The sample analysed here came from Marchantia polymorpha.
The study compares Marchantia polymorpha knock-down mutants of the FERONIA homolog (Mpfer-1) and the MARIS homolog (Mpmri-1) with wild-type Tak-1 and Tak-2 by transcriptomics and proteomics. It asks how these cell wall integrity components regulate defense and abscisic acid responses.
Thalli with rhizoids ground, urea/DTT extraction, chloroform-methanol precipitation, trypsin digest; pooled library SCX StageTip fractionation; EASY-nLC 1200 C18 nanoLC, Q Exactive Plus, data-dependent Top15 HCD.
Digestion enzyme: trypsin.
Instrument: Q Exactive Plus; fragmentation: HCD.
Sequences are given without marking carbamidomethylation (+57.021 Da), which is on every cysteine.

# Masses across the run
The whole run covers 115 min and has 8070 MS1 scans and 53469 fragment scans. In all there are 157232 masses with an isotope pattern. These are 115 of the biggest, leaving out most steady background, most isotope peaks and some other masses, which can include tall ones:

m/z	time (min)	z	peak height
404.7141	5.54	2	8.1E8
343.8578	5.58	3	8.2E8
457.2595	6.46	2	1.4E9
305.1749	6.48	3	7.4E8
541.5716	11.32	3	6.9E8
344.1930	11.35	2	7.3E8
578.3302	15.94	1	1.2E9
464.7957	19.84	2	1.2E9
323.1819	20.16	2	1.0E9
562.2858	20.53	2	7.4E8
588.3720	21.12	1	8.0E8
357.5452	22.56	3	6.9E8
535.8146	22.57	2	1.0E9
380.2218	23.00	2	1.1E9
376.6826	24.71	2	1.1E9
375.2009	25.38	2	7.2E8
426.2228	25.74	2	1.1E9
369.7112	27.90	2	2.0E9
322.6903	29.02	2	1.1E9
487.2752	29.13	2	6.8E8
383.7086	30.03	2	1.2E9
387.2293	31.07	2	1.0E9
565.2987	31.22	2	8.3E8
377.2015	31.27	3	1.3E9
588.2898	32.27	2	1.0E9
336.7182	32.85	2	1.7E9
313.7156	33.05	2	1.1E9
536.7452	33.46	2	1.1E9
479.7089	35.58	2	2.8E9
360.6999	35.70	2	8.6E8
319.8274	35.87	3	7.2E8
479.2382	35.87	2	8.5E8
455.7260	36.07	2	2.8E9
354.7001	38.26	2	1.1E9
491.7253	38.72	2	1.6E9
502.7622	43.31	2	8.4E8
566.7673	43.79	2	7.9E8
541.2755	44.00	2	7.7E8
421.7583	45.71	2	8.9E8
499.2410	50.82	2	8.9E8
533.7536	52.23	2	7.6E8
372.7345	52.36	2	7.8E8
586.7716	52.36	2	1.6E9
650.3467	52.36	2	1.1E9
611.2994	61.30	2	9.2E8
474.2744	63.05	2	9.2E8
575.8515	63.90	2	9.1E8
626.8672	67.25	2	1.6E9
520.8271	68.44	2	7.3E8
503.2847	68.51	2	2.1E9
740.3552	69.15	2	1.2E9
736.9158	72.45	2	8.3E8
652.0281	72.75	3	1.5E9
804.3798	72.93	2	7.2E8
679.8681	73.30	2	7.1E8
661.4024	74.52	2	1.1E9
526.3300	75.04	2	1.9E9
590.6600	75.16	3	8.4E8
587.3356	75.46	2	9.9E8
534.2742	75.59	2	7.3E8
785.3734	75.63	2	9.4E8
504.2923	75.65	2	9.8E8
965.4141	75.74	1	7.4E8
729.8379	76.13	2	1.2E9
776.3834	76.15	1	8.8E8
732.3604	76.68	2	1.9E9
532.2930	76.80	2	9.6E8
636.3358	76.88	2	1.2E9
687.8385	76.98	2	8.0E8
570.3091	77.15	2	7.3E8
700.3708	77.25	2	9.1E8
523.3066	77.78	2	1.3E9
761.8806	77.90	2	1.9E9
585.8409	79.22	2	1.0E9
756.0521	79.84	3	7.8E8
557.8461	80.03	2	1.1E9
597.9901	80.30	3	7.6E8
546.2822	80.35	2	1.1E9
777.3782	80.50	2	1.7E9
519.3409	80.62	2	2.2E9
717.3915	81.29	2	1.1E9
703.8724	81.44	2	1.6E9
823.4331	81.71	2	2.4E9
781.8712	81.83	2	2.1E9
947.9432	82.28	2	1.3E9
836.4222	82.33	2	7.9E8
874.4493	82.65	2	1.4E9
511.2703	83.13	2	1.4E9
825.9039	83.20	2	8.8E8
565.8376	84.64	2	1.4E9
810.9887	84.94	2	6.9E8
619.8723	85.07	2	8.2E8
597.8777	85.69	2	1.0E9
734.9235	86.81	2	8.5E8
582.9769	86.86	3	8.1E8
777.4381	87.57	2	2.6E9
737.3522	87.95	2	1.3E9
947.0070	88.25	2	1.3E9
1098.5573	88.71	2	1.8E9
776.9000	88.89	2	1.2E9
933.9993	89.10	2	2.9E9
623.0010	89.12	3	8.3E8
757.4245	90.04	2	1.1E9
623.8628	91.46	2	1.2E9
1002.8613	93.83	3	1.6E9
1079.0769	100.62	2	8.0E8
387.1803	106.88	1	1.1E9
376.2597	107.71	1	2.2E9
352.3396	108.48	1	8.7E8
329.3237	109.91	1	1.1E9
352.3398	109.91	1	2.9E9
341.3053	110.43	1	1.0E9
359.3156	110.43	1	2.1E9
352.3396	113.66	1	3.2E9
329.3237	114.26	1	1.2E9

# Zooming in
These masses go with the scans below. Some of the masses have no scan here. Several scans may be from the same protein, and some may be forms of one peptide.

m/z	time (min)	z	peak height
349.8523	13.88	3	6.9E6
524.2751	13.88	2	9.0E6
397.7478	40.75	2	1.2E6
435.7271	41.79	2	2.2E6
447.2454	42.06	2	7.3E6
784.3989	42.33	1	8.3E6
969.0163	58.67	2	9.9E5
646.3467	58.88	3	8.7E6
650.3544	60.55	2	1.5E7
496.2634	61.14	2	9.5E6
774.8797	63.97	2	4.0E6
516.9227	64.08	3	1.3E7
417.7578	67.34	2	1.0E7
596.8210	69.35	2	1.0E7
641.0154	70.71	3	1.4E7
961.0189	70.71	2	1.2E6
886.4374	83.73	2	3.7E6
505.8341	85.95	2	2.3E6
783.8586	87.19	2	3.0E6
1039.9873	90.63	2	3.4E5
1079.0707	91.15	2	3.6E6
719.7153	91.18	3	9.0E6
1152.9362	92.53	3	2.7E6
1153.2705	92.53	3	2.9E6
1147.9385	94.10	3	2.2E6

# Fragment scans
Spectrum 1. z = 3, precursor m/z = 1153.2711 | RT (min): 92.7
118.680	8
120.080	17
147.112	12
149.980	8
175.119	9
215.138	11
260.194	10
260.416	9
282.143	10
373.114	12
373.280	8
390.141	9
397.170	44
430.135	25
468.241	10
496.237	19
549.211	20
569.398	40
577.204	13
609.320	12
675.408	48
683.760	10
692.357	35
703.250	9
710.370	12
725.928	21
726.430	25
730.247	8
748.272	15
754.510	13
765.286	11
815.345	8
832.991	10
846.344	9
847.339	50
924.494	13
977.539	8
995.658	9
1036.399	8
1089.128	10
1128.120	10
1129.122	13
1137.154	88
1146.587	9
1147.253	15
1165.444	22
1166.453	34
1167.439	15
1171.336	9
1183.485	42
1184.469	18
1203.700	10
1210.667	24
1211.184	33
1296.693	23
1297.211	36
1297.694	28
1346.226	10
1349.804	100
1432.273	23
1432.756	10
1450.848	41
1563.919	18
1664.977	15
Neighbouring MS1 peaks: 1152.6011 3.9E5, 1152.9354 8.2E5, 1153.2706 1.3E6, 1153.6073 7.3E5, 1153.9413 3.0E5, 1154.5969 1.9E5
Ions assigned: 120.080 = imm. F; 147.112 = y1; 215.138 = int LT; 260.194 = y2; 282.143 = int PPS; 373.114 = b3-NH3; 373.280 = y3; 390.141 = b3; 397.170 = int PPSD; 430.135 = b4-NH3; 468.241 = int PEQL; 496.237 = int PPSDV; 569.398 = y5; 577.204 = b5-NH3; 609.320 = int PPSDVL; 675.408 = y12++; 725.928 = y13++; 726.430 = y13++ M+1; 748.272 = b7-NH3; 754.510 = y7; 765.286 = b7; 832.991 = y15++; 846.344 = b8-H2O; 847.339 = b8-NH3; 995.658 = y9; 1036.399 = b10; 1137.154 = y21++; 1146.587 = prec-H2O+++; 1165.444 = b11-H2O; 1166.453 = b11-NH3; 1183.485 = b11; 1210.667 = y22++; 1296.693 = y24++; 1346.226 = y25++; 1349.804 = y12; 1450.848 = y13; 1563.919 = y14; 1664.977 = y15
Proposed sequence: QNM[Oxidation]GFGNVGDFPPSDVLTLTPEQLQGKPVLLK via the M+2 peak
Estimated probability: 90%
Protein: PITH domain-containing protein (AXG93_1992s1020, A0A176VJ70)

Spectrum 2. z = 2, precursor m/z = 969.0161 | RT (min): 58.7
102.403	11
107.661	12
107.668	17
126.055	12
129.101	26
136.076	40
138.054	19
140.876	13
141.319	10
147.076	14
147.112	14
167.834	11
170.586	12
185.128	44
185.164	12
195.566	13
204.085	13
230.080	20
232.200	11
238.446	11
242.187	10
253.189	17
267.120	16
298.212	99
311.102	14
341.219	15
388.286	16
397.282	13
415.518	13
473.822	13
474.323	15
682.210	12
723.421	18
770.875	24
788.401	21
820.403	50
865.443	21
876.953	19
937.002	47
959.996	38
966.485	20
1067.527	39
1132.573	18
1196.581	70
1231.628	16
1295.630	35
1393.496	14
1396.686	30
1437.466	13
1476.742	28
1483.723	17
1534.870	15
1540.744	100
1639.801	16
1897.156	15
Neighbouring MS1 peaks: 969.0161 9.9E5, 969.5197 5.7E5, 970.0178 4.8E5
Ions assigned: 129.101 = y1-H2O; 147.112 = y1; 185.128 = b2; 242.187 = int LK; 298.212 = b3; 341.219 = int AIVG; 388.286 = y3; 397.282 = b4; 770.875 = y14++; 820.403 = y15++; 865.443 = y7; 876.953 = y16++; 959.996 = prec-H2O++; 966.485 = y8; 1067.527 = y9; 1132.573 = y10-CH4SO; 1196.581 = y10; 1295.630 = y11; 1396.686 = y12; 1476.742 = y14-CH4SO; 1483.723 = y13; 1540.744 = y14; 1639.801 = y15
Proposed sequence: LAIVGSTVETTNM[Oxidation]SELKK
Estimated probability: 99%
Protein: PITH domain-containing protein (AXG93_1992s1020, A0A176VJ70)

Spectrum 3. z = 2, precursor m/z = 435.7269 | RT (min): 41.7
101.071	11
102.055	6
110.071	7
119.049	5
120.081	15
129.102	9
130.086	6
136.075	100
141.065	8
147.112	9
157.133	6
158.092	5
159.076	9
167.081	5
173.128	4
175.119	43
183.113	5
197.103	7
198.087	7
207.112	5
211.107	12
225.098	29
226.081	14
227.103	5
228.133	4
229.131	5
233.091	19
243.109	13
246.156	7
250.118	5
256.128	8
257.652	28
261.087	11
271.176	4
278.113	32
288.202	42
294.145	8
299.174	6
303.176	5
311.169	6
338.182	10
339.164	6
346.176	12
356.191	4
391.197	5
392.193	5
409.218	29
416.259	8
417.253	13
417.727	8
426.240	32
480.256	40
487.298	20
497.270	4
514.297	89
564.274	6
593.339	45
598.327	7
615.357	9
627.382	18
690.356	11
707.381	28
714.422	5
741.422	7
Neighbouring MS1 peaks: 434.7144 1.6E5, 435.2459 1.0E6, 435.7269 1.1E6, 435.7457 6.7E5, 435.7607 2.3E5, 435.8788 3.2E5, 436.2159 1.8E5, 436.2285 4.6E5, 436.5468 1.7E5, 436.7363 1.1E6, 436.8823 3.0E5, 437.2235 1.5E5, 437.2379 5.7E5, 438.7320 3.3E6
Ions assigned: 136.075 = imm. Y; 158.092 = y1-NH3; 175.119 = y1; 229.131 = y2-NH3; 246.156 = y2; 250.118 = a2; 261.087 = b2-NH3; 278.113 = b2; 391.197 = b3; 392.193 = y3-NH3; 409.218 = y3; 480.256 = y4; 593.339 = y5; 690.356 = y6-NH3; 707.381 = y6
Proposed sequence: YNLAYAR
Estimated probability: 99%
Protein: Tyrosinase copper-binding domain-containing protein (Mp_6g19040, A0AAF6BTN5)
Probably mixed in: QNLPEIR, 2+, precursor 435.25. Ions: 243.109 = b2; 288.202 = y2; 356.191 = b3; 514.297 = y4; 627.382 = y5; 741.422 = y6

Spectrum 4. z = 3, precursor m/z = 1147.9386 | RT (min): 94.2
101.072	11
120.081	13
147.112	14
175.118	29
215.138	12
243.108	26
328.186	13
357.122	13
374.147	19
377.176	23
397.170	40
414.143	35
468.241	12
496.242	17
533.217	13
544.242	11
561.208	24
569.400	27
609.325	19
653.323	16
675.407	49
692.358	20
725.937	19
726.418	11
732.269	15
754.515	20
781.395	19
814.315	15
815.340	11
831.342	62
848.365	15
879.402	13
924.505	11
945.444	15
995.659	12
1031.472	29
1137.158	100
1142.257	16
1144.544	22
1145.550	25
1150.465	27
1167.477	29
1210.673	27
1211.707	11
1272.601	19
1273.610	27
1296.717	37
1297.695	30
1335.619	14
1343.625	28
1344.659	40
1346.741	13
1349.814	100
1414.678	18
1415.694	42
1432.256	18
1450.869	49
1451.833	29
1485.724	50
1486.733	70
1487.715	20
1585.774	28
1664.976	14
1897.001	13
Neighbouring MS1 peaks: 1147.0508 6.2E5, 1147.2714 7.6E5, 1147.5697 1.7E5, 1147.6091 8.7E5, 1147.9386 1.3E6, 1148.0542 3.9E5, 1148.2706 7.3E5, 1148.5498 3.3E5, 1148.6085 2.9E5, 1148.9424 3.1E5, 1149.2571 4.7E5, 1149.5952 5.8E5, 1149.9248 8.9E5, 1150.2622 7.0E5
Ions assigned: 101.072 = a1; 120.081 = imm. F; 147.112 = y1; 215.138 = int LT; 243.108 = b2; 328.186 = int DVL; 357.122 = b3-NH3; 374.147 = b3; 397.170 = int PPSD; 414.143 = b4-NH3; 468.241 = int PEQL; 496.242 = int PPSDV; 561.208 = b5-NH3; 569.400 = y5; 609.325 = int PPSDVL; 653.323 = int PEQLQG; 675.407 = y12++; 725.937 = y13++; 732.269 = b7-NH3; 754.515 = y7; 831.342 = b8-NH3; 848.365 = b8; 995.659 = y9; 1137.158 = y21++; 1150.465 = b11-NH3; 1167.477 = b11; 1210.673 = y22++; 1296.717 = y24++; 1349.814 = y12; 1450.869 = y13; 1664.976 = y15
Proposed sequence: QNMGFGNVGDFPPSDVLTLTPEQLQGKPVLLK via the M+2 peak
Estimated probability: 90%
Protein: PITH domain-containing protein (AXG93_1992s1020, A0A176VJ70)

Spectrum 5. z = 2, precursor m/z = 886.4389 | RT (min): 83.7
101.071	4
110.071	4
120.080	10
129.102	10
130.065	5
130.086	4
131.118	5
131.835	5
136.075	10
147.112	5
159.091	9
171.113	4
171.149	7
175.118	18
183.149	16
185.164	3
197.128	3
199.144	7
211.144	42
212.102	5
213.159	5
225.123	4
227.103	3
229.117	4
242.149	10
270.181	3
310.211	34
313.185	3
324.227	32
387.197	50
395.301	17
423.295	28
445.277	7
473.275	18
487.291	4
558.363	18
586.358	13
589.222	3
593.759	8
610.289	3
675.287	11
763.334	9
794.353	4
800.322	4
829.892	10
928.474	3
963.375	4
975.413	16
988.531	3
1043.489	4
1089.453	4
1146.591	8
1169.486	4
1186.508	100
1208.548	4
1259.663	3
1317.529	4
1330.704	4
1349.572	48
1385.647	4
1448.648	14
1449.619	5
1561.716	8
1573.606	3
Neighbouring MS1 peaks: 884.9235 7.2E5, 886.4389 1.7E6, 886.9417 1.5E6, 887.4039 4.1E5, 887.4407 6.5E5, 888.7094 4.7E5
Ions assigned: 120.080 = imm. F; 136.075 = imm. Y; 175.118 = y1; 183.149 = a2; 185.164 = int LV-CO; 211.144 = b2; 212.102 = int PN; 213.159 = int LV; 310.211 = int PLV; 324.227 = b3; 387.197 = y3; 395.301 = a4; 423.295 = b4; 473.275 = int PLVY; 558.363 = a5; 586.358 = b5; 589.222 = int PDNFD; 593.759 = y10++; 675.287 = y11++; 763.334 = y6; 829.892 = y14++; 975.413 = y8; 1089.453 = y9; 1169.486 = y10-NH3; 1186.508 = y10; 1349.572 = y11; 1448.648 = y12; 1561.716 = y13
Proposed sequence: LPLVYPNPDNFDPDR
Estimated probability: 99%
Protein: sterol 14alpha-demethylase (AXG93_2035s1310, A0A176VPB2)

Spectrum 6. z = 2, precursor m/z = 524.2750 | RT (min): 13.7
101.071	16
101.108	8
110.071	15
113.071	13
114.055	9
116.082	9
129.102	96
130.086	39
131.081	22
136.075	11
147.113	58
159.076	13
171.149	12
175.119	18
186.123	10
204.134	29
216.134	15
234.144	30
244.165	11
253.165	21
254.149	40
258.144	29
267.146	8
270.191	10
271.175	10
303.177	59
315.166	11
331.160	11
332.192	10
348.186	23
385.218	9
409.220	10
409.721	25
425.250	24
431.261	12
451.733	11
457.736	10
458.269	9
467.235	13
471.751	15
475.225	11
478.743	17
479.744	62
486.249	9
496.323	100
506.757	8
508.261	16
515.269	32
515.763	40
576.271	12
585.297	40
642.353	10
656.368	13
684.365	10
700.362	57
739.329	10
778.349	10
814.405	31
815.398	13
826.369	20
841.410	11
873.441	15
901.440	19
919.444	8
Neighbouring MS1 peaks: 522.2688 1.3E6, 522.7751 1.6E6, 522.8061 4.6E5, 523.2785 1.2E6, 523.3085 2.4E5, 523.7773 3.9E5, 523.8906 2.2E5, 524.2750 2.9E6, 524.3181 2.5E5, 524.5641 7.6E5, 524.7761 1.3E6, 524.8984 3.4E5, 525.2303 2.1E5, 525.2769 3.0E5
Ions assigned: 101.108 = imm. K; 129.102 = y1-H2O; 130.086 = y1-NH3; 147.113 = y1; 216.134 = y2-H2O; 234.144 = y2; 253.165 = b2-NH3; 270.191 = b2; 331.160 = y3-NH3; 348.186 = y3; 385.218 = b3; 515.269 = prec-H2O++; 515.763 = prec-NH3++; 700.362 = b6; 778.349 = y7; 814.405 = b7; 873.441 = a8; 901.440 = b8
Proposed sequence: IRDSLDNSK
Estimated probability: 98%
Protein: Tyrosinase copper-binding domain-containing protein (Mp_6g19040, A0AAF6BTN5)

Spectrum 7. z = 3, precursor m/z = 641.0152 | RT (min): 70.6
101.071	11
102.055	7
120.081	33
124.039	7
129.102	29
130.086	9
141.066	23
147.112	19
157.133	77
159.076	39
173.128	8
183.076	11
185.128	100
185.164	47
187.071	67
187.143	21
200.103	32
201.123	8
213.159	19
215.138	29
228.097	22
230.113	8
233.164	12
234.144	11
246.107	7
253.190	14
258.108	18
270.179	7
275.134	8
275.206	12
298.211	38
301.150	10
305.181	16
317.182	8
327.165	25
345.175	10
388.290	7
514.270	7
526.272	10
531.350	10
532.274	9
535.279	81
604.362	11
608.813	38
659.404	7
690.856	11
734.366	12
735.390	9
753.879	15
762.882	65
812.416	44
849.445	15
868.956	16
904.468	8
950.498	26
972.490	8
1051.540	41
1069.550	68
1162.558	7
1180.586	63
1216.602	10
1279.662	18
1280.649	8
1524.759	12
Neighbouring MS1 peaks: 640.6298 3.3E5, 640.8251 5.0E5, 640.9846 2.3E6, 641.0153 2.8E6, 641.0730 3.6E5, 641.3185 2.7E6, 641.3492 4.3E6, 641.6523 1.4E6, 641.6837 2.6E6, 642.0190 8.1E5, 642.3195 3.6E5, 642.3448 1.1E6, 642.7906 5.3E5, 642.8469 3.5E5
Against scan 2, the neutral mass is about 15.99 Da lighter. Shared peaks include scan 2's b2, b3, y1 and y3. Moved by the same mass: scan 2's y7 to 849.445, y8 to 950.498, y9 to 1051.540, y10 to 1180.586, y11 to 1279.662.
Ions assigned: 102.055 = imm. E; 129.102 = y1-H2O; 130.086 = y1-NH3; 147.112 = y1; 157.133 = a2; 173.128 = int TV-CO; 185.128 = b2; 185.164 = int IV-CO; 201.123 = int TV; 213.159 = int IV; 228.097 = int GST-H2O; 246.107 = int GST; 270.179 = int IVG; 275.206 = y2; 298.211 = b3; 345.175 = int VGST; 388.290 = y3; 526.272 = y9++; 604.362 = y5; 690.856 = y12++; 734.366 = y13++; 753.879 = y14-H2O++; 762.882 = y14++; 812.416 = y15++; 849.445 = y7; 868.956 = y16++; 904.468 = y17++; 950.498 = y8; 1051.540 = y9; 1162.558 = y10-H2O; 1180.586 = y10; 1279.662 = y11; 1524.759 = y14
Proposed sequence: LAIVGSTVETTNMSELKK
Estimated probability: 99%
Protein: PITH domain-containing protein (AXG93_1992s1020, A0A176VJ70)

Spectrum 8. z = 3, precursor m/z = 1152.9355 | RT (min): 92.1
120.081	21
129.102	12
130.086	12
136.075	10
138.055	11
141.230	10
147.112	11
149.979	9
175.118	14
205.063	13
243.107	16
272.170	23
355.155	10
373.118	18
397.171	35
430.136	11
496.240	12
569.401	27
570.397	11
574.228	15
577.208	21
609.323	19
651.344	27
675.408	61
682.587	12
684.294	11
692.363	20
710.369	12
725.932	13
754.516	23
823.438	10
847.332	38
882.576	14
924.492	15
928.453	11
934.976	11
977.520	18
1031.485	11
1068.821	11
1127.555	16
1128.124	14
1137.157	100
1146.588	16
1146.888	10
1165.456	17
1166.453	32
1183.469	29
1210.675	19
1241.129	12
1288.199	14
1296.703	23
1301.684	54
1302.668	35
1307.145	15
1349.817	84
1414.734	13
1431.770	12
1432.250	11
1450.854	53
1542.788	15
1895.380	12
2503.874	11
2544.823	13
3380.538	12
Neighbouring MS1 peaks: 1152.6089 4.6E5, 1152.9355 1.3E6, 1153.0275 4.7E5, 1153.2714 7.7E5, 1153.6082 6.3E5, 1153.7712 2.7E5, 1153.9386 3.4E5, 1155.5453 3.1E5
Ions assigned: 120.081 = imm. F; 129.102 = y1-H2O; 130.086 = y1-NH3; 147.112 = y1; 205.063 = int M[Oxidation]G; 243.107 = b2; 373.118 = b3-NH3; 397.171 = int PPSD; 430.136 = b4-NH3; 496.240 = int PPSDV; 569.401 = y5; 577.208 = b5-NH3; 609.323 = int PPSDVL; 675.408 = y12++; 725.932 = y13++; 754.516 = y7; 847.332 = b8-NH3; 882.576 = y8; 1137.157 = y21++; 1146.588 = prec-H2O+++; 1165.456 = b11-H2O; 1166.453 = b11-NH3; 1183.469 = b11; 1210.675 = y22++; 1288.199 = y24-NH3++; 1296.703 = y24++; 1349.817 = y12; 1431.770 = y27++; 1450.854 = y13
Proposed sequence: QNM[Oxidation]GFGNVGDFPPSDVLTLTPEQLQGKPVLLK via the M+1 peak
Estimated probability: 90%
Protein: PITH domain-containing protein (AXG93_1992s1020, A0A176VJ70)

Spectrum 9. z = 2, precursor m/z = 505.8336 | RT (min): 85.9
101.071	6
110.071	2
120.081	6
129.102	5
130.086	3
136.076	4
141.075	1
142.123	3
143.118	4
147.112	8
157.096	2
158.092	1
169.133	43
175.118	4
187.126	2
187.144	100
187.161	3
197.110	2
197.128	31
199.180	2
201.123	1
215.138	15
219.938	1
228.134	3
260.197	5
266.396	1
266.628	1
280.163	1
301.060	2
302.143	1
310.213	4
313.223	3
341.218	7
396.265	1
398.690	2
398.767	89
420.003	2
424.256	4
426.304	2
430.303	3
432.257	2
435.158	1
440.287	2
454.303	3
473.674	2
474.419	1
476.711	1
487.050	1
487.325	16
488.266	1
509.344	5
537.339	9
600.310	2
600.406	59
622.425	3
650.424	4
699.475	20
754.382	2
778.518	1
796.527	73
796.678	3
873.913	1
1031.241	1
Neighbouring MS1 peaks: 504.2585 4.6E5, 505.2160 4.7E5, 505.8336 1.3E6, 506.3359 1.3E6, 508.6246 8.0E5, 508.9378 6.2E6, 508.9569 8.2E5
Ions assigned: 129.102 = y1-H2O; 130.086 = y1-NH3; 147.112 = y1; 187.144 = a2; 197.128 = b2-H2O; 215.138 = b2; 228.134 = int IGG; 260.197 = y2; 310.213 = int IPV; 341.218 = int IGGL; 398.767 = y8++; 424.256 = int PVIGG; 430.303 = y4; 487.325 = y5; 537.339 = int PVIGGL; 600.406 = y6; 699.475 = y7; 796.527 = y8
Proposed sequence: TIPVIGGLLK
Estimated probability: 99%
Protein: sterol 14alpha-demethylase (AXG93_2035s1310, A0A176VPB2)

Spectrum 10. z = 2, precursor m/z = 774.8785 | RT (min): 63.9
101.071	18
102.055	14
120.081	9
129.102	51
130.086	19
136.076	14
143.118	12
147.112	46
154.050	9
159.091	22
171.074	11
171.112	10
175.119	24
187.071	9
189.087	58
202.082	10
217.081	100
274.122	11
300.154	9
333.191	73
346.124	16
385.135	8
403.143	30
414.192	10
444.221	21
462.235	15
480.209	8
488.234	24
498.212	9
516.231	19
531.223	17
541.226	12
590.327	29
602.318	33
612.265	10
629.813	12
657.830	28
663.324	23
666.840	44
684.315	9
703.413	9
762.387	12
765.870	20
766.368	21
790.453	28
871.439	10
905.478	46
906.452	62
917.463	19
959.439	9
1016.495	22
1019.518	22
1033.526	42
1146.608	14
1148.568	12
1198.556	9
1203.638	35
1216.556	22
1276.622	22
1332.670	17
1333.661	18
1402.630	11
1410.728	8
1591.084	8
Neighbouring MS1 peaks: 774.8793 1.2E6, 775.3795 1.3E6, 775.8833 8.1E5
Ions assigned: 101.071 = imm. Q; 102.055 = imm. E; 129.102 = y1-H2O; 130.086 = y1-NH3; 143.118 = int GL-CO; 147.112 = y1; 159.091 = imm. W; 171.112 = int GL; 187.071 = int EG; 189.087 = a2; 217.081 = b2; 300.154 = int EGL; 333.191 = y2; 346.124 = b3; 385.135 = b4-H2O; 403.143 = b4; 444.221 = y3-H2O; 462.235 = y3; 488.234 = a5; 498.212 = b5-H2O; 516.231 = b5; 590.327 = y4; 602.318 = y10++; 657.830 = y11-H2O++; 666.840 = y11++; 703.413 = y5; 765.870 = prec-H2O++; 766.368 = prec-NH3++; 790.453 = y6; 905.478 = y7; 959.439 = b9; 1016.495 = y8-NH3; 1033.526 = y8; 1146.608 = y9; 1198.556 = b11-H2O; 1203.638 = y10; 1216.556 = b11; 1332.670 = y11; 1402.630 = b12
Proposed sequence: SEEGLQDSLKEWK
Estimated probability: 99%
Protein: Thioredoxin-like protein 4B (AXG93_3217s1310, A0A176VY82)

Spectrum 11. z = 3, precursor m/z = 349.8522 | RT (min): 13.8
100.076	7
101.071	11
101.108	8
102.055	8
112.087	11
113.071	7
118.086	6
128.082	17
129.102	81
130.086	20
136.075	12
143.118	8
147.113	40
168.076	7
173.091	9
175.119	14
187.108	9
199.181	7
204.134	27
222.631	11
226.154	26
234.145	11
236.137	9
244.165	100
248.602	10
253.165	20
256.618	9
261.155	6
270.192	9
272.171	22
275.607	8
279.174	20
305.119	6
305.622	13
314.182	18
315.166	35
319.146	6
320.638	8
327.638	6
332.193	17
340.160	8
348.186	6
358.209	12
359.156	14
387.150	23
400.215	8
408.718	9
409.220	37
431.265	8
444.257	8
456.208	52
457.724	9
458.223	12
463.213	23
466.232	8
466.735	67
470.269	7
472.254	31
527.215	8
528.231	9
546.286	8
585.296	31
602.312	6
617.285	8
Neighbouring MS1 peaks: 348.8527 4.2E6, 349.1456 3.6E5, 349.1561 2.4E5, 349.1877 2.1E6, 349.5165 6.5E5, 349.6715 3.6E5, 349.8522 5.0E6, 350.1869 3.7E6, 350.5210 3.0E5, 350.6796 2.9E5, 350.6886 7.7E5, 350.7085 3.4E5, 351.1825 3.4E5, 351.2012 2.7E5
Same neutral mass as scan 6, in a different charge state and at about the same time. The peaks in common include scan 6's b2, y1, y2 and y3.
Ions assigned: 101.108 = imm. K; 112.087 = imm. R-NH3; 129.102 = y1-H2O; 130.086 = y1-NH3; 147.113 = y1; 234.145 = y2; 253.165 = b2-NH3; 270.192 = b2; 348.186 = y3; 444.257 = a4; 463.213 = y4; 472.254 = b4
Proposed sequence: IRDSLDNSK
Estimated probability: 90%
Protein: Tyrosinase copper-binding domain-containing protein (Mp_6g19040, A0AAF6BTN5)

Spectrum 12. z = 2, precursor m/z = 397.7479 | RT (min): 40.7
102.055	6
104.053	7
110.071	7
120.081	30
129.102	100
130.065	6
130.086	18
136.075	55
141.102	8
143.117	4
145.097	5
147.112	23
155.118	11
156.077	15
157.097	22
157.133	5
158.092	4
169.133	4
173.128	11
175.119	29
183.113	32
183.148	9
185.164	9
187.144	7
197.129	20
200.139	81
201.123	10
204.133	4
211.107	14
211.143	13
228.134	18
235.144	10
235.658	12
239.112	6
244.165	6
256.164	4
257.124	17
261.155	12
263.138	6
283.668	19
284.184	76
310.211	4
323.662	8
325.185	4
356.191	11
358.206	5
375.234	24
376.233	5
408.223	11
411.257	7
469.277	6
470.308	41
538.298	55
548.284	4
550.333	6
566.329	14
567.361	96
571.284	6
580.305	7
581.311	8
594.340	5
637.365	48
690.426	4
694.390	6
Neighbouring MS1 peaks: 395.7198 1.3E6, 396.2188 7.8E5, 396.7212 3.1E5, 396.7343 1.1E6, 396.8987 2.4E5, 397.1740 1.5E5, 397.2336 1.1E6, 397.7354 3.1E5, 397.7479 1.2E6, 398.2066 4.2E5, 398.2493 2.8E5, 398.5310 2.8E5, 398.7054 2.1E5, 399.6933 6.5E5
Ions assigned: 158.092 = y1-NH3; 175.119 = y1; 200.139 = a2; 211.107 = b2-NH3; 228.134 = b2; 235.658 = y4++; 284.184 = y5++; 325.185 = b3; 470.308 = y4; 550.333 = y5-NH3; 567.361 = y5
Proposed sequence: NLPPVVR
Estimated probability: 35%
Protein: sterol 14alpha-demethylase (AXG93_2035s1310, A0A176VPB2), if the peptide is right

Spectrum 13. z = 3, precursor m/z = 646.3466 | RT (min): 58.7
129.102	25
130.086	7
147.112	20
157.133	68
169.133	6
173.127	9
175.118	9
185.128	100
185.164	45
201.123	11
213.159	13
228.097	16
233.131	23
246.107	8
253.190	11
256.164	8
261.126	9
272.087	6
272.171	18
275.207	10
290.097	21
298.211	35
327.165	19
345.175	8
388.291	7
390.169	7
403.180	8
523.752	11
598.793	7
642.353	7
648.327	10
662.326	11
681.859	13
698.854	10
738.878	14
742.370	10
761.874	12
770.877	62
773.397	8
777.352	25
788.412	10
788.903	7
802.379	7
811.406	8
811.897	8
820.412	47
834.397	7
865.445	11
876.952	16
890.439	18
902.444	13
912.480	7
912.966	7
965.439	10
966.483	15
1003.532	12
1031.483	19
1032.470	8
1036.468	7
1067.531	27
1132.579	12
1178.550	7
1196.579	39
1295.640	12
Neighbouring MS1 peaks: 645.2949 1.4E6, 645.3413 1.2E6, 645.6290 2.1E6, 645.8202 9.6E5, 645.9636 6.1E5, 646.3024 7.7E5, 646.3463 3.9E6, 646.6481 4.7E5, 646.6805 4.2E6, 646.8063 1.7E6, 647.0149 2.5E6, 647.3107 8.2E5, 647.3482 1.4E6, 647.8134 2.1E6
Same neutral mass as scan 2, at another charge and at about the same time. The peaks in common include scan 2's y7, y8, y9, y10, y11, y14++, y15++ and y16++.
Ions assigned: 129.102 = y1-H2O; 130.086 = y1-NH3; 147.112 = y1; 157.133 = a2; 173.127 = int TV-CO; 185.128 = b2; 185.164 = int IV-CO; 201.123 = int TV; 213.159 = int IV; 228.097 = int GST-H2O; 246.107 = int GST; 275.207 = y2; 298.211 = b3; 345.175 = int VGST; 388.291 = y3; 598.793 = y10++; 648.327 = y11++; 698.854 = y12++; 738.878 = y14-CH4SO++; 742.370 = y13++; 761.874 = y14-H2O++; 770.877 = y14++; 788.412 = y15-CH4SO++; 811.406 = y15-H2O++; 811.897 = y15-NH3++; 820.412 = y15++; 865.445 = y7; 876.952 = y16++; 912.480 = y17++; 966.483 = y8; 1067.531 = y9; 1132.579 = y10-CH4SO; 1196.579 = y10; 1295.640 = y11
Proposed sequence: LAIVGSTVETTNM[Oxidation]SELKK
Estimated probability: 99%
Protein: PITH domain-containing protein (AXG93_1992s1020, A0A176VJ70)

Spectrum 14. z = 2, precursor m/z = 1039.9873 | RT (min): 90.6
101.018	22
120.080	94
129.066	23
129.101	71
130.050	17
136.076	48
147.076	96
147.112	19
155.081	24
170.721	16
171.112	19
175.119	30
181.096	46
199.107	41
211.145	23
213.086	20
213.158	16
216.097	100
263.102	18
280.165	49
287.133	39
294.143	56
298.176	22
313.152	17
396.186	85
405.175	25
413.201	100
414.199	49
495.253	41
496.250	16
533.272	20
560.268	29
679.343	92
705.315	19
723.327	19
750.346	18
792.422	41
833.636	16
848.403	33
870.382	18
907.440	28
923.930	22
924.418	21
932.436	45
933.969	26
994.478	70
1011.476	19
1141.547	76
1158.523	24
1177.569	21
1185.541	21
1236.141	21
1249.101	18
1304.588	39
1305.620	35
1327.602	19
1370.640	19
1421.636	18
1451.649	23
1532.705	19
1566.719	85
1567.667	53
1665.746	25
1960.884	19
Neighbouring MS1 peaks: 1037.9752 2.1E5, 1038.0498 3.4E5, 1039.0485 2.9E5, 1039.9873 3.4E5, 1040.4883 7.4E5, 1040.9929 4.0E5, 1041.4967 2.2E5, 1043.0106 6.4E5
Ions assigned: 120.080 = imm. F; 129.066 = y1-H2O; 130.050 = y1-NH3; 136.076 = imm. Y; 147.076 = y1; 171.112 = int PT-CO; 181.096 = int PT-H2O; 199.107 = int PT; 216.097 = b2; 263.102 = int DF; 280.165 = int PTV-H2O; 294.143 = y2; 298.176 = int PTV; 313.152 = b3; 396.186 = b4-H2O; 405.175 = y3-H2O; 413.201 = int PTVD; 414.199 = b4; 495.253 = b5-H2O; 533.272 = int KQEF; 560.268 = int PTVDF; 679.343 = y5; 723.327 = int PTVDFY; 792.422 = y6; 907.440 = y7; 923.930 = y15-NH3++; 932.436 = y15++; 994.478 = y8; 1141.547 = y9; 1566.719 = y12; 1960.884 = y16-NH3
Proposed sequence: TNPTVDFYFSDIKQEFQ
Estimated probability: 99%
Protein: a variant or close relative of Tyrosinase copper-binding domain-containing protein (Mp_6g19040, A0AAF6BTN5)

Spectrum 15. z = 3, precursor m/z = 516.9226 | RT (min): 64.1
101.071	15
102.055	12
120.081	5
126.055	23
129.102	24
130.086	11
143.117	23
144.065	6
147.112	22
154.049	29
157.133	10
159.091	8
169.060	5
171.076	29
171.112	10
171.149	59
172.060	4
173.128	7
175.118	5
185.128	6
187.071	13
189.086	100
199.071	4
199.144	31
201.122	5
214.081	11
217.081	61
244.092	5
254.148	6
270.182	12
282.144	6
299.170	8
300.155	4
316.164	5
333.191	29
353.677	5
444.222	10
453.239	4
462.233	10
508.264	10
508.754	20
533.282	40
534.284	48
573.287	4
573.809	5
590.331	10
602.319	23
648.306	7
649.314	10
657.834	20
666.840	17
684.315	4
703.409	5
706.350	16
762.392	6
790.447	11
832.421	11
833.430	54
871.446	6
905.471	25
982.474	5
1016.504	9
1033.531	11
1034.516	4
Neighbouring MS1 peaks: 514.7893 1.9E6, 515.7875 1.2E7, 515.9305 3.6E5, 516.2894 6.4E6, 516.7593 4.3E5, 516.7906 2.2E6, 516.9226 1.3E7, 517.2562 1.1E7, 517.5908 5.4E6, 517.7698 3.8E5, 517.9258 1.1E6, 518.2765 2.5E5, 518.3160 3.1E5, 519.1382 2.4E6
Same neutral mass as scan 10, in a different charge state and at about the same time. Recurring here: scan 10's y3, y4, y5, y6, y7, y8, y10++ and y11++.
Ions assigned: 101.071 = imm. Q; 102.055 = imm. E; 129.102 = y1-H2O; 130.086 = y1-NH3; 143.117 = int GL-CO; 147.112 = y1; 159.091 = imm. W; 169.060 = int EG-H2O; 171.112 = int GL; 173.128 = int SL-CO; 187.071 = int EG; 189.086 = a2; 199.071 = b2-H2O; 201.122 = int SL; 217.081 = b2; 244.092 = int QD; 282.144 = int EGL-H2O; 299.170 = int GLQ; 300.155 = int EGL; 316.164 = y2-NH3; 333.191 = y2; 444.222 = y3-H2O; 453.239 = y7++; 462.233 = y3; 508.264 = y8-H2O++; 508.754 = y8-NH3++; 573.809 = y9++; 590.331 = y4; 602.319 = y10++; 657.834 = y11-H2O++; 666.840 = y11++; 703.409 = y5; 790.447 = y6; 905.471 = y7; 1016.504 = y8-NH3; 1033.531 = y8
Proposed sequence: SEEGLQDSLKEWK
Estimated probability: 99%
Protein: Thioredoxin-like protein 4B (AXG93_3217s1310, A0A176VY82)

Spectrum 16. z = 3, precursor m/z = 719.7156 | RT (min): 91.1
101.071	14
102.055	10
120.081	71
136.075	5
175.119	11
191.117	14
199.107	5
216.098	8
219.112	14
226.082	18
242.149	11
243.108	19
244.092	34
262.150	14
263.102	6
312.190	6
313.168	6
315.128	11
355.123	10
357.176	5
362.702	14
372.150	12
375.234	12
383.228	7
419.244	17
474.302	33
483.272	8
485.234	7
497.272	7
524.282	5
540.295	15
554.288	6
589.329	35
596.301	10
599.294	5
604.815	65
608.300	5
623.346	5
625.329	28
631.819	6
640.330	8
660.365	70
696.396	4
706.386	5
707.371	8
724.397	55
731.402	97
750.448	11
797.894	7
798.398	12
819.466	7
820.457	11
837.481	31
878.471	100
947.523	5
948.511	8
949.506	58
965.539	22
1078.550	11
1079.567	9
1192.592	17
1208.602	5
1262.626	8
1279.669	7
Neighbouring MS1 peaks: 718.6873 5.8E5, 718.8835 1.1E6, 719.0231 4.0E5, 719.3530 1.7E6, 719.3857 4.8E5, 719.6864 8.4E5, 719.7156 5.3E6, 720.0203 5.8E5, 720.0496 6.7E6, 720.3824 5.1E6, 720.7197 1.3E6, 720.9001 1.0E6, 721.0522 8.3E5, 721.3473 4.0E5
Ions assigned: 101.071 = imm. Q; 102.055 = imm. E; 120.081 = imm. F; 175.119 = y1; 191.117 = int AF-CO; 199.107 = b2; 216.098 = int NE-CO; 219.112 = int AF; 226.082 = int NE-H2O; 242.149 = int LQ; 243.108 = int NQ; 244.092 = int NE; 262.150 = y2; 312.190 = b3; 315.128 = int NEA; 357.176 = int AADV; 372.150 = int QNE; 375.234 = y3; 383.228 = b4; 474.302 = y4; 485.234 = int LQNE; 497.272 = b5; 524.282 = int PLANQ; 589.329 = y5; 608.300 = b6-NH3; 623.346 = int PLANQV; 625.329 = b6; 660.365 = y6; 706.386 = b7-H2O; 707.371 = b7-NH3; 724.397 = b7; 731.402 = y7; 819.466 = b8-H2O; 820.457 = b8-NH3; 837.481 = b8; 878.471 = y8; 947.523 = b9-H2O; 948.511 = b9-NH3; 949.506 = y9; 965.539 = b9; 1078.550 = y10; 1192.592 = y11; 1262.626 = b12-NH3; 1279.669 = b12
Proposed sequence: TPLANQVLQNEAFAADVLSR
Estimated probability: 95%
Protein: Thioredoxin-like protein 4B (AXG93_3217s1310, A0A176VY82)

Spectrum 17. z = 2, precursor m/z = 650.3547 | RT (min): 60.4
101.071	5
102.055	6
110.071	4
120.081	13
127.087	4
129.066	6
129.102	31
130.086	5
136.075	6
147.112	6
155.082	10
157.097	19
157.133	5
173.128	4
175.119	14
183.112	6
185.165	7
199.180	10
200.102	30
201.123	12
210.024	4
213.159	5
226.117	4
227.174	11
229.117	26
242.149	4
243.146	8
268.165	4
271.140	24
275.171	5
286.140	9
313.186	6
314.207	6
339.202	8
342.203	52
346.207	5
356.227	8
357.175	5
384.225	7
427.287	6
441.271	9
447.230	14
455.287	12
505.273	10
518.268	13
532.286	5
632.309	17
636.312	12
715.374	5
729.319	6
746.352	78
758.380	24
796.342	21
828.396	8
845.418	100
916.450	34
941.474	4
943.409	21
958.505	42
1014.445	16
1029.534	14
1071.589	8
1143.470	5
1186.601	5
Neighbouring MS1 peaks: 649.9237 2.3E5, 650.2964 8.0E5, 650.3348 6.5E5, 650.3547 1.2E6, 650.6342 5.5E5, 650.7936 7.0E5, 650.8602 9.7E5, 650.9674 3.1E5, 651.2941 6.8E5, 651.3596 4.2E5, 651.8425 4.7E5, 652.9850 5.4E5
Ions assigned: 175.119 = y1; 185.165 = int LV-CO; 199.180 = int IL-CO; 201.123 = a2; 213.159 = int LV; 227.174 = int IL; 229.117 = b2; 314.207 = a3; 342.203 = b3; 441.271 = int DILV; 447.230 = y4; 455.287 = b4; 518.268 = y5; 632.309 = y6; 729.319 = y7-NH3; 746.352 = y7; 828.396 = y8-NH3; 845.418 = y8; 941.474 = y9-NH3; 958.505 = y9; 1071.589 = y10
Proposed sequence: LDILVNNAGTNR
Estimated probability: 99%
Protein: Thioredoxin-like protein 4B (AXG93_3217s1310, A0A176VY82)
Probably mixed in: GAAALASPEWAGAK, 2+, precursor 650.34. Ions: 129.066 = b2; 147.112 = y1; 200.102 = b3; 271.140 = b4; 275.171 = y3; 346.207 = y4; 384.225 = b5; 532.286 = y5; 758.380 = y7; 916.450 = y9; 1029.534 = y10

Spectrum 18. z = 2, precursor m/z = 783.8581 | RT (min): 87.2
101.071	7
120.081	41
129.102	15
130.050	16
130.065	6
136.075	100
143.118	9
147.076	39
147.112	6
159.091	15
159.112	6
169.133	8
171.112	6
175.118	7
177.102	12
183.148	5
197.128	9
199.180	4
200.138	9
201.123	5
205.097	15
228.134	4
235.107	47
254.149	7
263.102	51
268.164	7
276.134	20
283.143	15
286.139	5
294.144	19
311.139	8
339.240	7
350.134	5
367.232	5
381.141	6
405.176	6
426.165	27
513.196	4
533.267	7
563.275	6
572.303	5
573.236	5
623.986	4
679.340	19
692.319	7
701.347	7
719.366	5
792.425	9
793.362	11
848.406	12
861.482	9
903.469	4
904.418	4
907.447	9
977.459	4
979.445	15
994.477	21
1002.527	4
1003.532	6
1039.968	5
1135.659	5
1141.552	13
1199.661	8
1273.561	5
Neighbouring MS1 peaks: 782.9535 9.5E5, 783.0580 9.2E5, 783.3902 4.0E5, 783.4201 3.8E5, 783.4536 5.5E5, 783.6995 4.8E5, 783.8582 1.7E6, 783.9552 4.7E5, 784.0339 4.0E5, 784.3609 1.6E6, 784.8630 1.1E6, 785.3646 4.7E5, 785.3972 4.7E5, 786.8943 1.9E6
Compared with scan 14, this peptide measures about 512.26 Da lighter. The peaks in common include that scan's y1, y2, y5, y6, y7, y8 and y9.
Ions assigned: 101.071 = imm. Q; 120.081 = imm. F; 130.050 = y1-NH3; 136.075 = imm. Y; 147.076 = y1; 235.107 = a2; 263.102 = b2; 276.134 = y2-H2O; 283.143 = int FY-CO; 294.144 = y2; 311.139 = int FY; 350.134 = int FSD; 405.176 = y3-H2O; 426.165 = b3; 513.196 = int YFSD; 533.267 = int KQEF; 573.236 = b4; 679.340 = y5; 792.425 = y6; 907.447 = y7; 977.459 = y8-NH3; 994.477 = y8; 1141.552 = y9; 1273.561 = b10
Proposed sequence: DFYFSDIKQEFQ
Estimated probability: 99%
Protein: Tyrosinase copper-binding domain-containing protein (Mp_6g19040, A0AAF6BTN5)

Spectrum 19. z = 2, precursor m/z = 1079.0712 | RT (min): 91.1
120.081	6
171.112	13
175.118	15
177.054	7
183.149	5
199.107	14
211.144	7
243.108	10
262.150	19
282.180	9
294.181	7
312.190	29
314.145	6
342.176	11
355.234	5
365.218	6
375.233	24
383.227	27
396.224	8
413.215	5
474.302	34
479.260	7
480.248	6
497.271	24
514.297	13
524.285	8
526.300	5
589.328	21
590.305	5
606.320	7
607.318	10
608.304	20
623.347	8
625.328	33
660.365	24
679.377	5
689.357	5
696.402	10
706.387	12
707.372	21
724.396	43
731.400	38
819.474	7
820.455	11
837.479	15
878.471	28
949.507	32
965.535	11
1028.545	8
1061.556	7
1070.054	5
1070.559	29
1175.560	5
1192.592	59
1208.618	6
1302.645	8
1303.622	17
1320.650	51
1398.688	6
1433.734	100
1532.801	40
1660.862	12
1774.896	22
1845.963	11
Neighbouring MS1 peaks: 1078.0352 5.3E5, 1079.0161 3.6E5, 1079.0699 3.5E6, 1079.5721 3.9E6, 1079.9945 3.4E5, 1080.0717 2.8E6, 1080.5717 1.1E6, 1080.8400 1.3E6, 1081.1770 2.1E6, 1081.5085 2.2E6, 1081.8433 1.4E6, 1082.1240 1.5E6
Same neutral mass as scan 16, in a different charge state and at about the same time. Recurring here: that scan's y3, y4, y5, y6, y7, y8, y9 and y11.
Ions assigned: 120.081 = imm. F; 171.112 = a2; 175.118 = y1; 183.149 = int PL-CO; 199.107 = b2; 211.144 = int PL; 243.108 = int NQ; 262.150 = y2; 282.180 = int PLA; 294.181 = b3-H2O; 312.190 = b3; 314.145 = int ANQ; 342.176 = int NQV; 355.234 = a4; 365.218 = b4-H2O; 375.233 = y3; 383.227 = b4; 396.224 = int PLAN; 413.215 = int ANQV; 474.302 = y4; 479.260 = b5-H2O; 480.248 = b5-NH3; 497.271 = b5; 589.328 = y5; 607.318 = b6-H2O; 608.304 = b6-NH3; 623.347 = int PLANQV; 625.328 = b6; 660.365 = y6; 696.402 = a7; 706.387 = b7-H2O; 707.372 = b7-NH3; 724.396 = b7; 731.400 = y7; 819.474 = b8-H2O; 820.455 = b8-NH3; 837.479 = b8; 878.471 = y8; 949.507 = y9; 965.535 = b9; 1028.545 = y19++; 1070.054 = prec-H2O++; 1070.559 = prec-NH3++; 1175.560 = y11-NH3; 1192.592 = y11; 1208.618 = b11; 1302.645 = y12-H2O; 1303.622 = y12-NH3; 1320.650 = y12; 1433.734 = y13; 1532.801 = y14; 1660.862 = y15; 1774.896 = y16
Proposed sequence: TPLANQVLQNEAFAADVLSR
Estimated probability: 99%
Protein: Thioredoxin-like protein 4B (AXG93_3217s1310, A0A176VY82)

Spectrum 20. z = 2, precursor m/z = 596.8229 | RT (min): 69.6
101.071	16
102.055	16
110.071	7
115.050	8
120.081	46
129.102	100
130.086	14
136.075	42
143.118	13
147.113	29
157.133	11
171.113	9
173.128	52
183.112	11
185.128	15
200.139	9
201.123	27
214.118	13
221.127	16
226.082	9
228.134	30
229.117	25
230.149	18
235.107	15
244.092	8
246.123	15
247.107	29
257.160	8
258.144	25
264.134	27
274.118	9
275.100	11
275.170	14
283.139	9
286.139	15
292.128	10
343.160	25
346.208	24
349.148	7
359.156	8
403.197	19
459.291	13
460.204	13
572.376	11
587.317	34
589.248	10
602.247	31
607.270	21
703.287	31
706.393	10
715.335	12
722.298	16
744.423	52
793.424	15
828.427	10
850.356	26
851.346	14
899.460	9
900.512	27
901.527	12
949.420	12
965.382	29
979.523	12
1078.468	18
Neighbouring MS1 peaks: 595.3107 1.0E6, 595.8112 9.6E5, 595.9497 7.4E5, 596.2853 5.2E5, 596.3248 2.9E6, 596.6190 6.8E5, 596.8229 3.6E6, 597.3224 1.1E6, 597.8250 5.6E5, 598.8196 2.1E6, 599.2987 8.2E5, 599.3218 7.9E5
Ions assigned: 101.071 = a1; 129.102 = y1-H2O; 130.086 = y1-NH3; 136.075 = imm. Y; 147.113 = y1; 214.118 = int GVG; 257.160 = y2-H2O; 258.144 = y2-NH3; 264.134 = a2; 274.118 = b2-H2O; 275.100 = b2-NH3; 275.170 = y2; 286.139 = int GDI; 292.128 = b2; 346.208 = y3; 349.148 = b3; 459.291 = y4; 572.376 = y5; 587.317 = prec-H2O++; 715.335 = b7-H2O; 744.423 = y7; 828.427 = b8-H2O; 899.460 = b9-H2O; 900.512 = y9
Proposed sequence: QYGVGDILAQK via the M+1 peak
Estimated probability: 90%
Protein: 6-phosphogluconate dehydrogenase, decarboxylating (Mp_5g10660, A0AAF6BH09)

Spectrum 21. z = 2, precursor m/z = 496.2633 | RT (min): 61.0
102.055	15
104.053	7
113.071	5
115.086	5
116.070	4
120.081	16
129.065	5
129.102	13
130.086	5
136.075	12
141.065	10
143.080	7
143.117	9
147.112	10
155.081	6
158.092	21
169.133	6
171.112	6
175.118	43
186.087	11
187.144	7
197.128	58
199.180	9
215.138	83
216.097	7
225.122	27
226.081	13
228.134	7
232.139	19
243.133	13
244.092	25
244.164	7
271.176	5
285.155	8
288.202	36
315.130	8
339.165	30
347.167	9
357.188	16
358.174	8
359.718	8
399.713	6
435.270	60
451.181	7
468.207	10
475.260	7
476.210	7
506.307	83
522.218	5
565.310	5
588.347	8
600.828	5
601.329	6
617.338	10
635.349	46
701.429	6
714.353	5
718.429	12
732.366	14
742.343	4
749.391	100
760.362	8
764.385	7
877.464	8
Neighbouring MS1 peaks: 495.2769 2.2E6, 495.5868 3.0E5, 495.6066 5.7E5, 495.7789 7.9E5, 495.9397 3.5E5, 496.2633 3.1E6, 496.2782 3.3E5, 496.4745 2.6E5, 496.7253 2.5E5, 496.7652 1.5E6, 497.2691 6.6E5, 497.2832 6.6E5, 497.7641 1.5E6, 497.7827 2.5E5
Ions assigned: 102.055 = a1; 120.081 = imm. F; 158.092 = y1-NH3; 175.118 = y1; 215.138 = a2; 216.097 = int NE-CO; 225.122 = b2-H2O; 226.081 = int NE-H2O; 228.134 = int LN; 243.133 = b2; 244.092 = int NE; 271.176 = y2-NH3; 288.202 = y2; 315.130 = int NEA; 339.165 = b3-H2O; 435.270 = y3; 468.207 = b4-H2O; 506.307 = y4; 617.338 = y5-H2O; 635.349 = y5; 732.366 = y6-NH3; 749.391 = y6
Proposed sequence: ELNEAFLR
Estimated probability: 99%
Protein: Aminotransferase class V domain-containing protein (AXG93_1660s1180, A0A176VR70)

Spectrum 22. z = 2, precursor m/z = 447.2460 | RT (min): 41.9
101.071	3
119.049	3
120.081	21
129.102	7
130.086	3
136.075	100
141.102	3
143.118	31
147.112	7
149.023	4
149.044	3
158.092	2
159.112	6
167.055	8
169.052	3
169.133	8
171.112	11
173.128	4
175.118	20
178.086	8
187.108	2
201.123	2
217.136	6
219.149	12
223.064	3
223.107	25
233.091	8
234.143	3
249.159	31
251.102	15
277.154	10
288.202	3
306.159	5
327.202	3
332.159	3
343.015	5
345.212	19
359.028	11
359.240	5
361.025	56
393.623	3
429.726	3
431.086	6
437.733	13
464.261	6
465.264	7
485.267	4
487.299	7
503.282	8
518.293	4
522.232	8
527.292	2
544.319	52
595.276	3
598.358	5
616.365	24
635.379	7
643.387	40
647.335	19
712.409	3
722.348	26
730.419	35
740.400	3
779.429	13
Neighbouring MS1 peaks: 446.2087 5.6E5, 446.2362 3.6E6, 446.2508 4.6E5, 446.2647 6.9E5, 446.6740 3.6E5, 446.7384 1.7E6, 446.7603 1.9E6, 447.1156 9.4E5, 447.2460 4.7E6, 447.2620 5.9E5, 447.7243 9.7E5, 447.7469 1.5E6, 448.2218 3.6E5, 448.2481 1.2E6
Ions assigned: 101.071 = imm. Q; 136.075 = imm. Y; 158.092 = y1-NH3; 159.112 = int SV-CO; 175.118 = y1; 187.108 = int SV; 223.107 = a2; 233.091 = b2-H2O; 251.102 = b2; 288.202 = y2; 332.159 = b3-H2O; 359.240 = y3; 487.299 = y4; 527.292 = y5-NH3; 544.319 = y5; 643.387 = y6; 712.409 = y7-H2O; 730.419 = y7
Proposed sequence: YSVGQALR
Estimated probability: 99%
Protein: Tyrosinase copper-binding domain-containing protein (Mp_6g19040, A0AAF6BTN5)

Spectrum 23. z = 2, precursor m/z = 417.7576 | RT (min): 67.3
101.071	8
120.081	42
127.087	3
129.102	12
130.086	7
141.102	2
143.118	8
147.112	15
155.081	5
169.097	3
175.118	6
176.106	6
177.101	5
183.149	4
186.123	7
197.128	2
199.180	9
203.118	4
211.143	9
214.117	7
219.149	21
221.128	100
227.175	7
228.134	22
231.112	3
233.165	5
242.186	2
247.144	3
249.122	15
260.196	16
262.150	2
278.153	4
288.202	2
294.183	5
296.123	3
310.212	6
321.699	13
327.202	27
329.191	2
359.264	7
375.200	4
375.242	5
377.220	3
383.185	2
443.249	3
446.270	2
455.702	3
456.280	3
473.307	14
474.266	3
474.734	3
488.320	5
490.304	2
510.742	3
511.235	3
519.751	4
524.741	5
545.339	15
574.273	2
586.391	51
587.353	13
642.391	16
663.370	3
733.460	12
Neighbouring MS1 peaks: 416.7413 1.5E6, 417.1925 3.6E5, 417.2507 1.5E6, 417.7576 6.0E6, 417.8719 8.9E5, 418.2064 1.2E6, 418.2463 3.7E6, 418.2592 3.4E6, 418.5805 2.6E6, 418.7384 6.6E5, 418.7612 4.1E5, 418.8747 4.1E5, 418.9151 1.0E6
Ions assigned: 120.081 = imm. F; 129.102 = y1-H2O; 130.086 = y1-NH3; 147.112 = y1; 186.123 = int NV-CO; 214.117 = int NV; 221.128 = a2; 228.134 = int IN; 231.112 = b2-H2O; 242.186 = y2-H2O; 249.122 = b2; 260.196 = y2; 327.202 = int INV; 359.264 = y3; 375.200 = int FIN; 456.280 = y4-NH3; 473.307 = y4; 474.266 = int FINV; 586.391 = y5; 733.460 = y6
Proposed sequence: TFINVLK
Estimated probability: 90%
Alternatives: TFLNVLK 5%
Protein: PITH domain-containing protein (AXG93_1992s1020, A0A176VJ70)
Probably mixed in: LIESPAPGIISR, 3+, precursor 418.25. Ions: 175.118 = y1; 227.175 = b2; 262.150 = y2; 443.249 = b4; 488.320 = y4; 545.339 = y5; 642.391 = y6

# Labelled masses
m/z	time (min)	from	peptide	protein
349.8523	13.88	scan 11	IRDSLDNSK	Tyrosinase copper-binding domain-containing protein (A0AAF6BTN5)
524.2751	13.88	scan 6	IRDSLDNSK	Tyrosinase copper-binding domain-containing protein (A0AAF6BTN5)
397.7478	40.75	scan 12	NLPPVVR (only a guess)	sterol 14alpha-demethylase (A0A176VPB2), if the peptide is right
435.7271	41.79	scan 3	YNLAYAR	Tyrosinase copper-binding domain-containing protein (A0AAF6BTN5)
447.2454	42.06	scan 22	YSVGQALR	Tyrosinase copper-binding domain-containing protein (A0AAF6BTN5)
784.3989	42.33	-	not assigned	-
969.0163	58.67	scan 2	LAIVGSTVETTNM[Oxidation]SELKK	PITH domain-containing protein (A0A176VJ70)
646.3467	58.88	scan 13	LAIVGSTVETTNM[Oxidation]SELKK	PITH domain-containing protein (A0A176VJ70)
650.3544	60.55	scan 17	LDILVNNAGTNR	Thioredoxin-like protein 4B (A0A176VY82)
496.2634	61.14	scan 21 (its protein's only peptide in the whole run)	ELNEAFLR	Aminotransferase class V domain-containing protein (A0A176VR70) (rests on one peptide)
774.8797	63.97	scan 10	SEEGLQDSLKEWK	Thioredoxin-like protein 4B (A0A176VY82)
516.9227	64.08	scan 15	SEEGLQDSLKEWK	Thioredoxin-like protein 4B (A0A176VY82)
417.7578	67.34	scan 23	TFINVLK	PITH domain-containing protein (A0A176VJ70)
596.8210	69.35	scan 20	QYGVGDILAQK via the M+1 peak	6-phosphogluconate dehydrogenase, decarboxylating (A0AAF6BH09)
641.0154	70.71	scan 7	LAIVGSTVETTNMSELKK	PITH domain-containing protein (A0A176VJ70)
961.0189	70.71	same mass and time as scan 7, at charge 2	LAIVGSTVETTNMSELKK	PITH domain-containing protein (A0A176VJ70)
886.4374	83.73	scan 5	LPLVYPNPDNFDPDR	sterol 14alpha-demethylase (A0A176VPB2)
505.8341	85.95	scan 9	TIPVIGGLLK	sterol 14alpha-demethylase (A0A176VPB2)
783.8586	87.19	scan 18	DFYFSDIKQEFQ	Tyrosinase copper-binding domain-containing protein (A0AAF6BTN5)
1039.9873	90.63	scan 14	TNPTVDFYFSDIKQEFQ	a variant or close relative of Tyrosinase copper-binding domain-containing protein (A0AAF6BTN5)
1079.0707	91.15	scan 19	TPLANQVLQNEAFAADVLSR	Thioredoxin-like protein 4B (A0A176VY82)
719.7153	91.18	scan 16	TPLANQVLQNEAFAADVLSR	Thioredoxin-like protein 4B (A0A176VY82)
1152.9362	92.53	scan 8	QNM[Oxidation]GFGNVGDFPPSDVLTLTPEQLQGKPVLLK via the M+1 peak	PITH domain-containing protein (A0A176VJ70)
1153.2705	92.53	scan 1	QNM[Oxidation]GFGNVGDFPPSDVLTLTPEQLQGKPVLLK via the M+2 peak	PITH domain-containing protein (A0A176VJ70)
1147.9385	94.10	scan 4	QNMGFGNVGDFPPSDVLTLTPEQLQGKPVLLK via the M+2 peak	PITH domain-containing protein (A0A176VJ70)

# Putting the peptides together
- Scans 1, 2, 4, 7, 8, 13 and 23: 3 peptides of PITH domain-containing protein (AXG93_1992s1020, A0A176VJ70). These scans cover residues 32-38, 92-123 and 152-169 of its 173 residues.
- Scans 3, 6, 11, 14, 18 and 22: 5 peptides of Tyrosinase copper-binding domain-containing protein (Mp_6g19040, A0AAF6BTN5) or of its close relatives.
- Scans 5 and 9: 2 peptides of sterol 14alpha-demethylase (AXG93_2035s1310, A0A176VPB2). These scans cover residues 43-52 and 390-404 of its 499 residues. Scan 12 may belong here too.
- Scans 10, 15, 16, 17 and 19: 3 peptides of Thioredoxin-like protein 4B (AXG93_3217s1310, A0A176VY82). These scans cover residues 51-63, 97-108 and 203-222 of its 453 residues.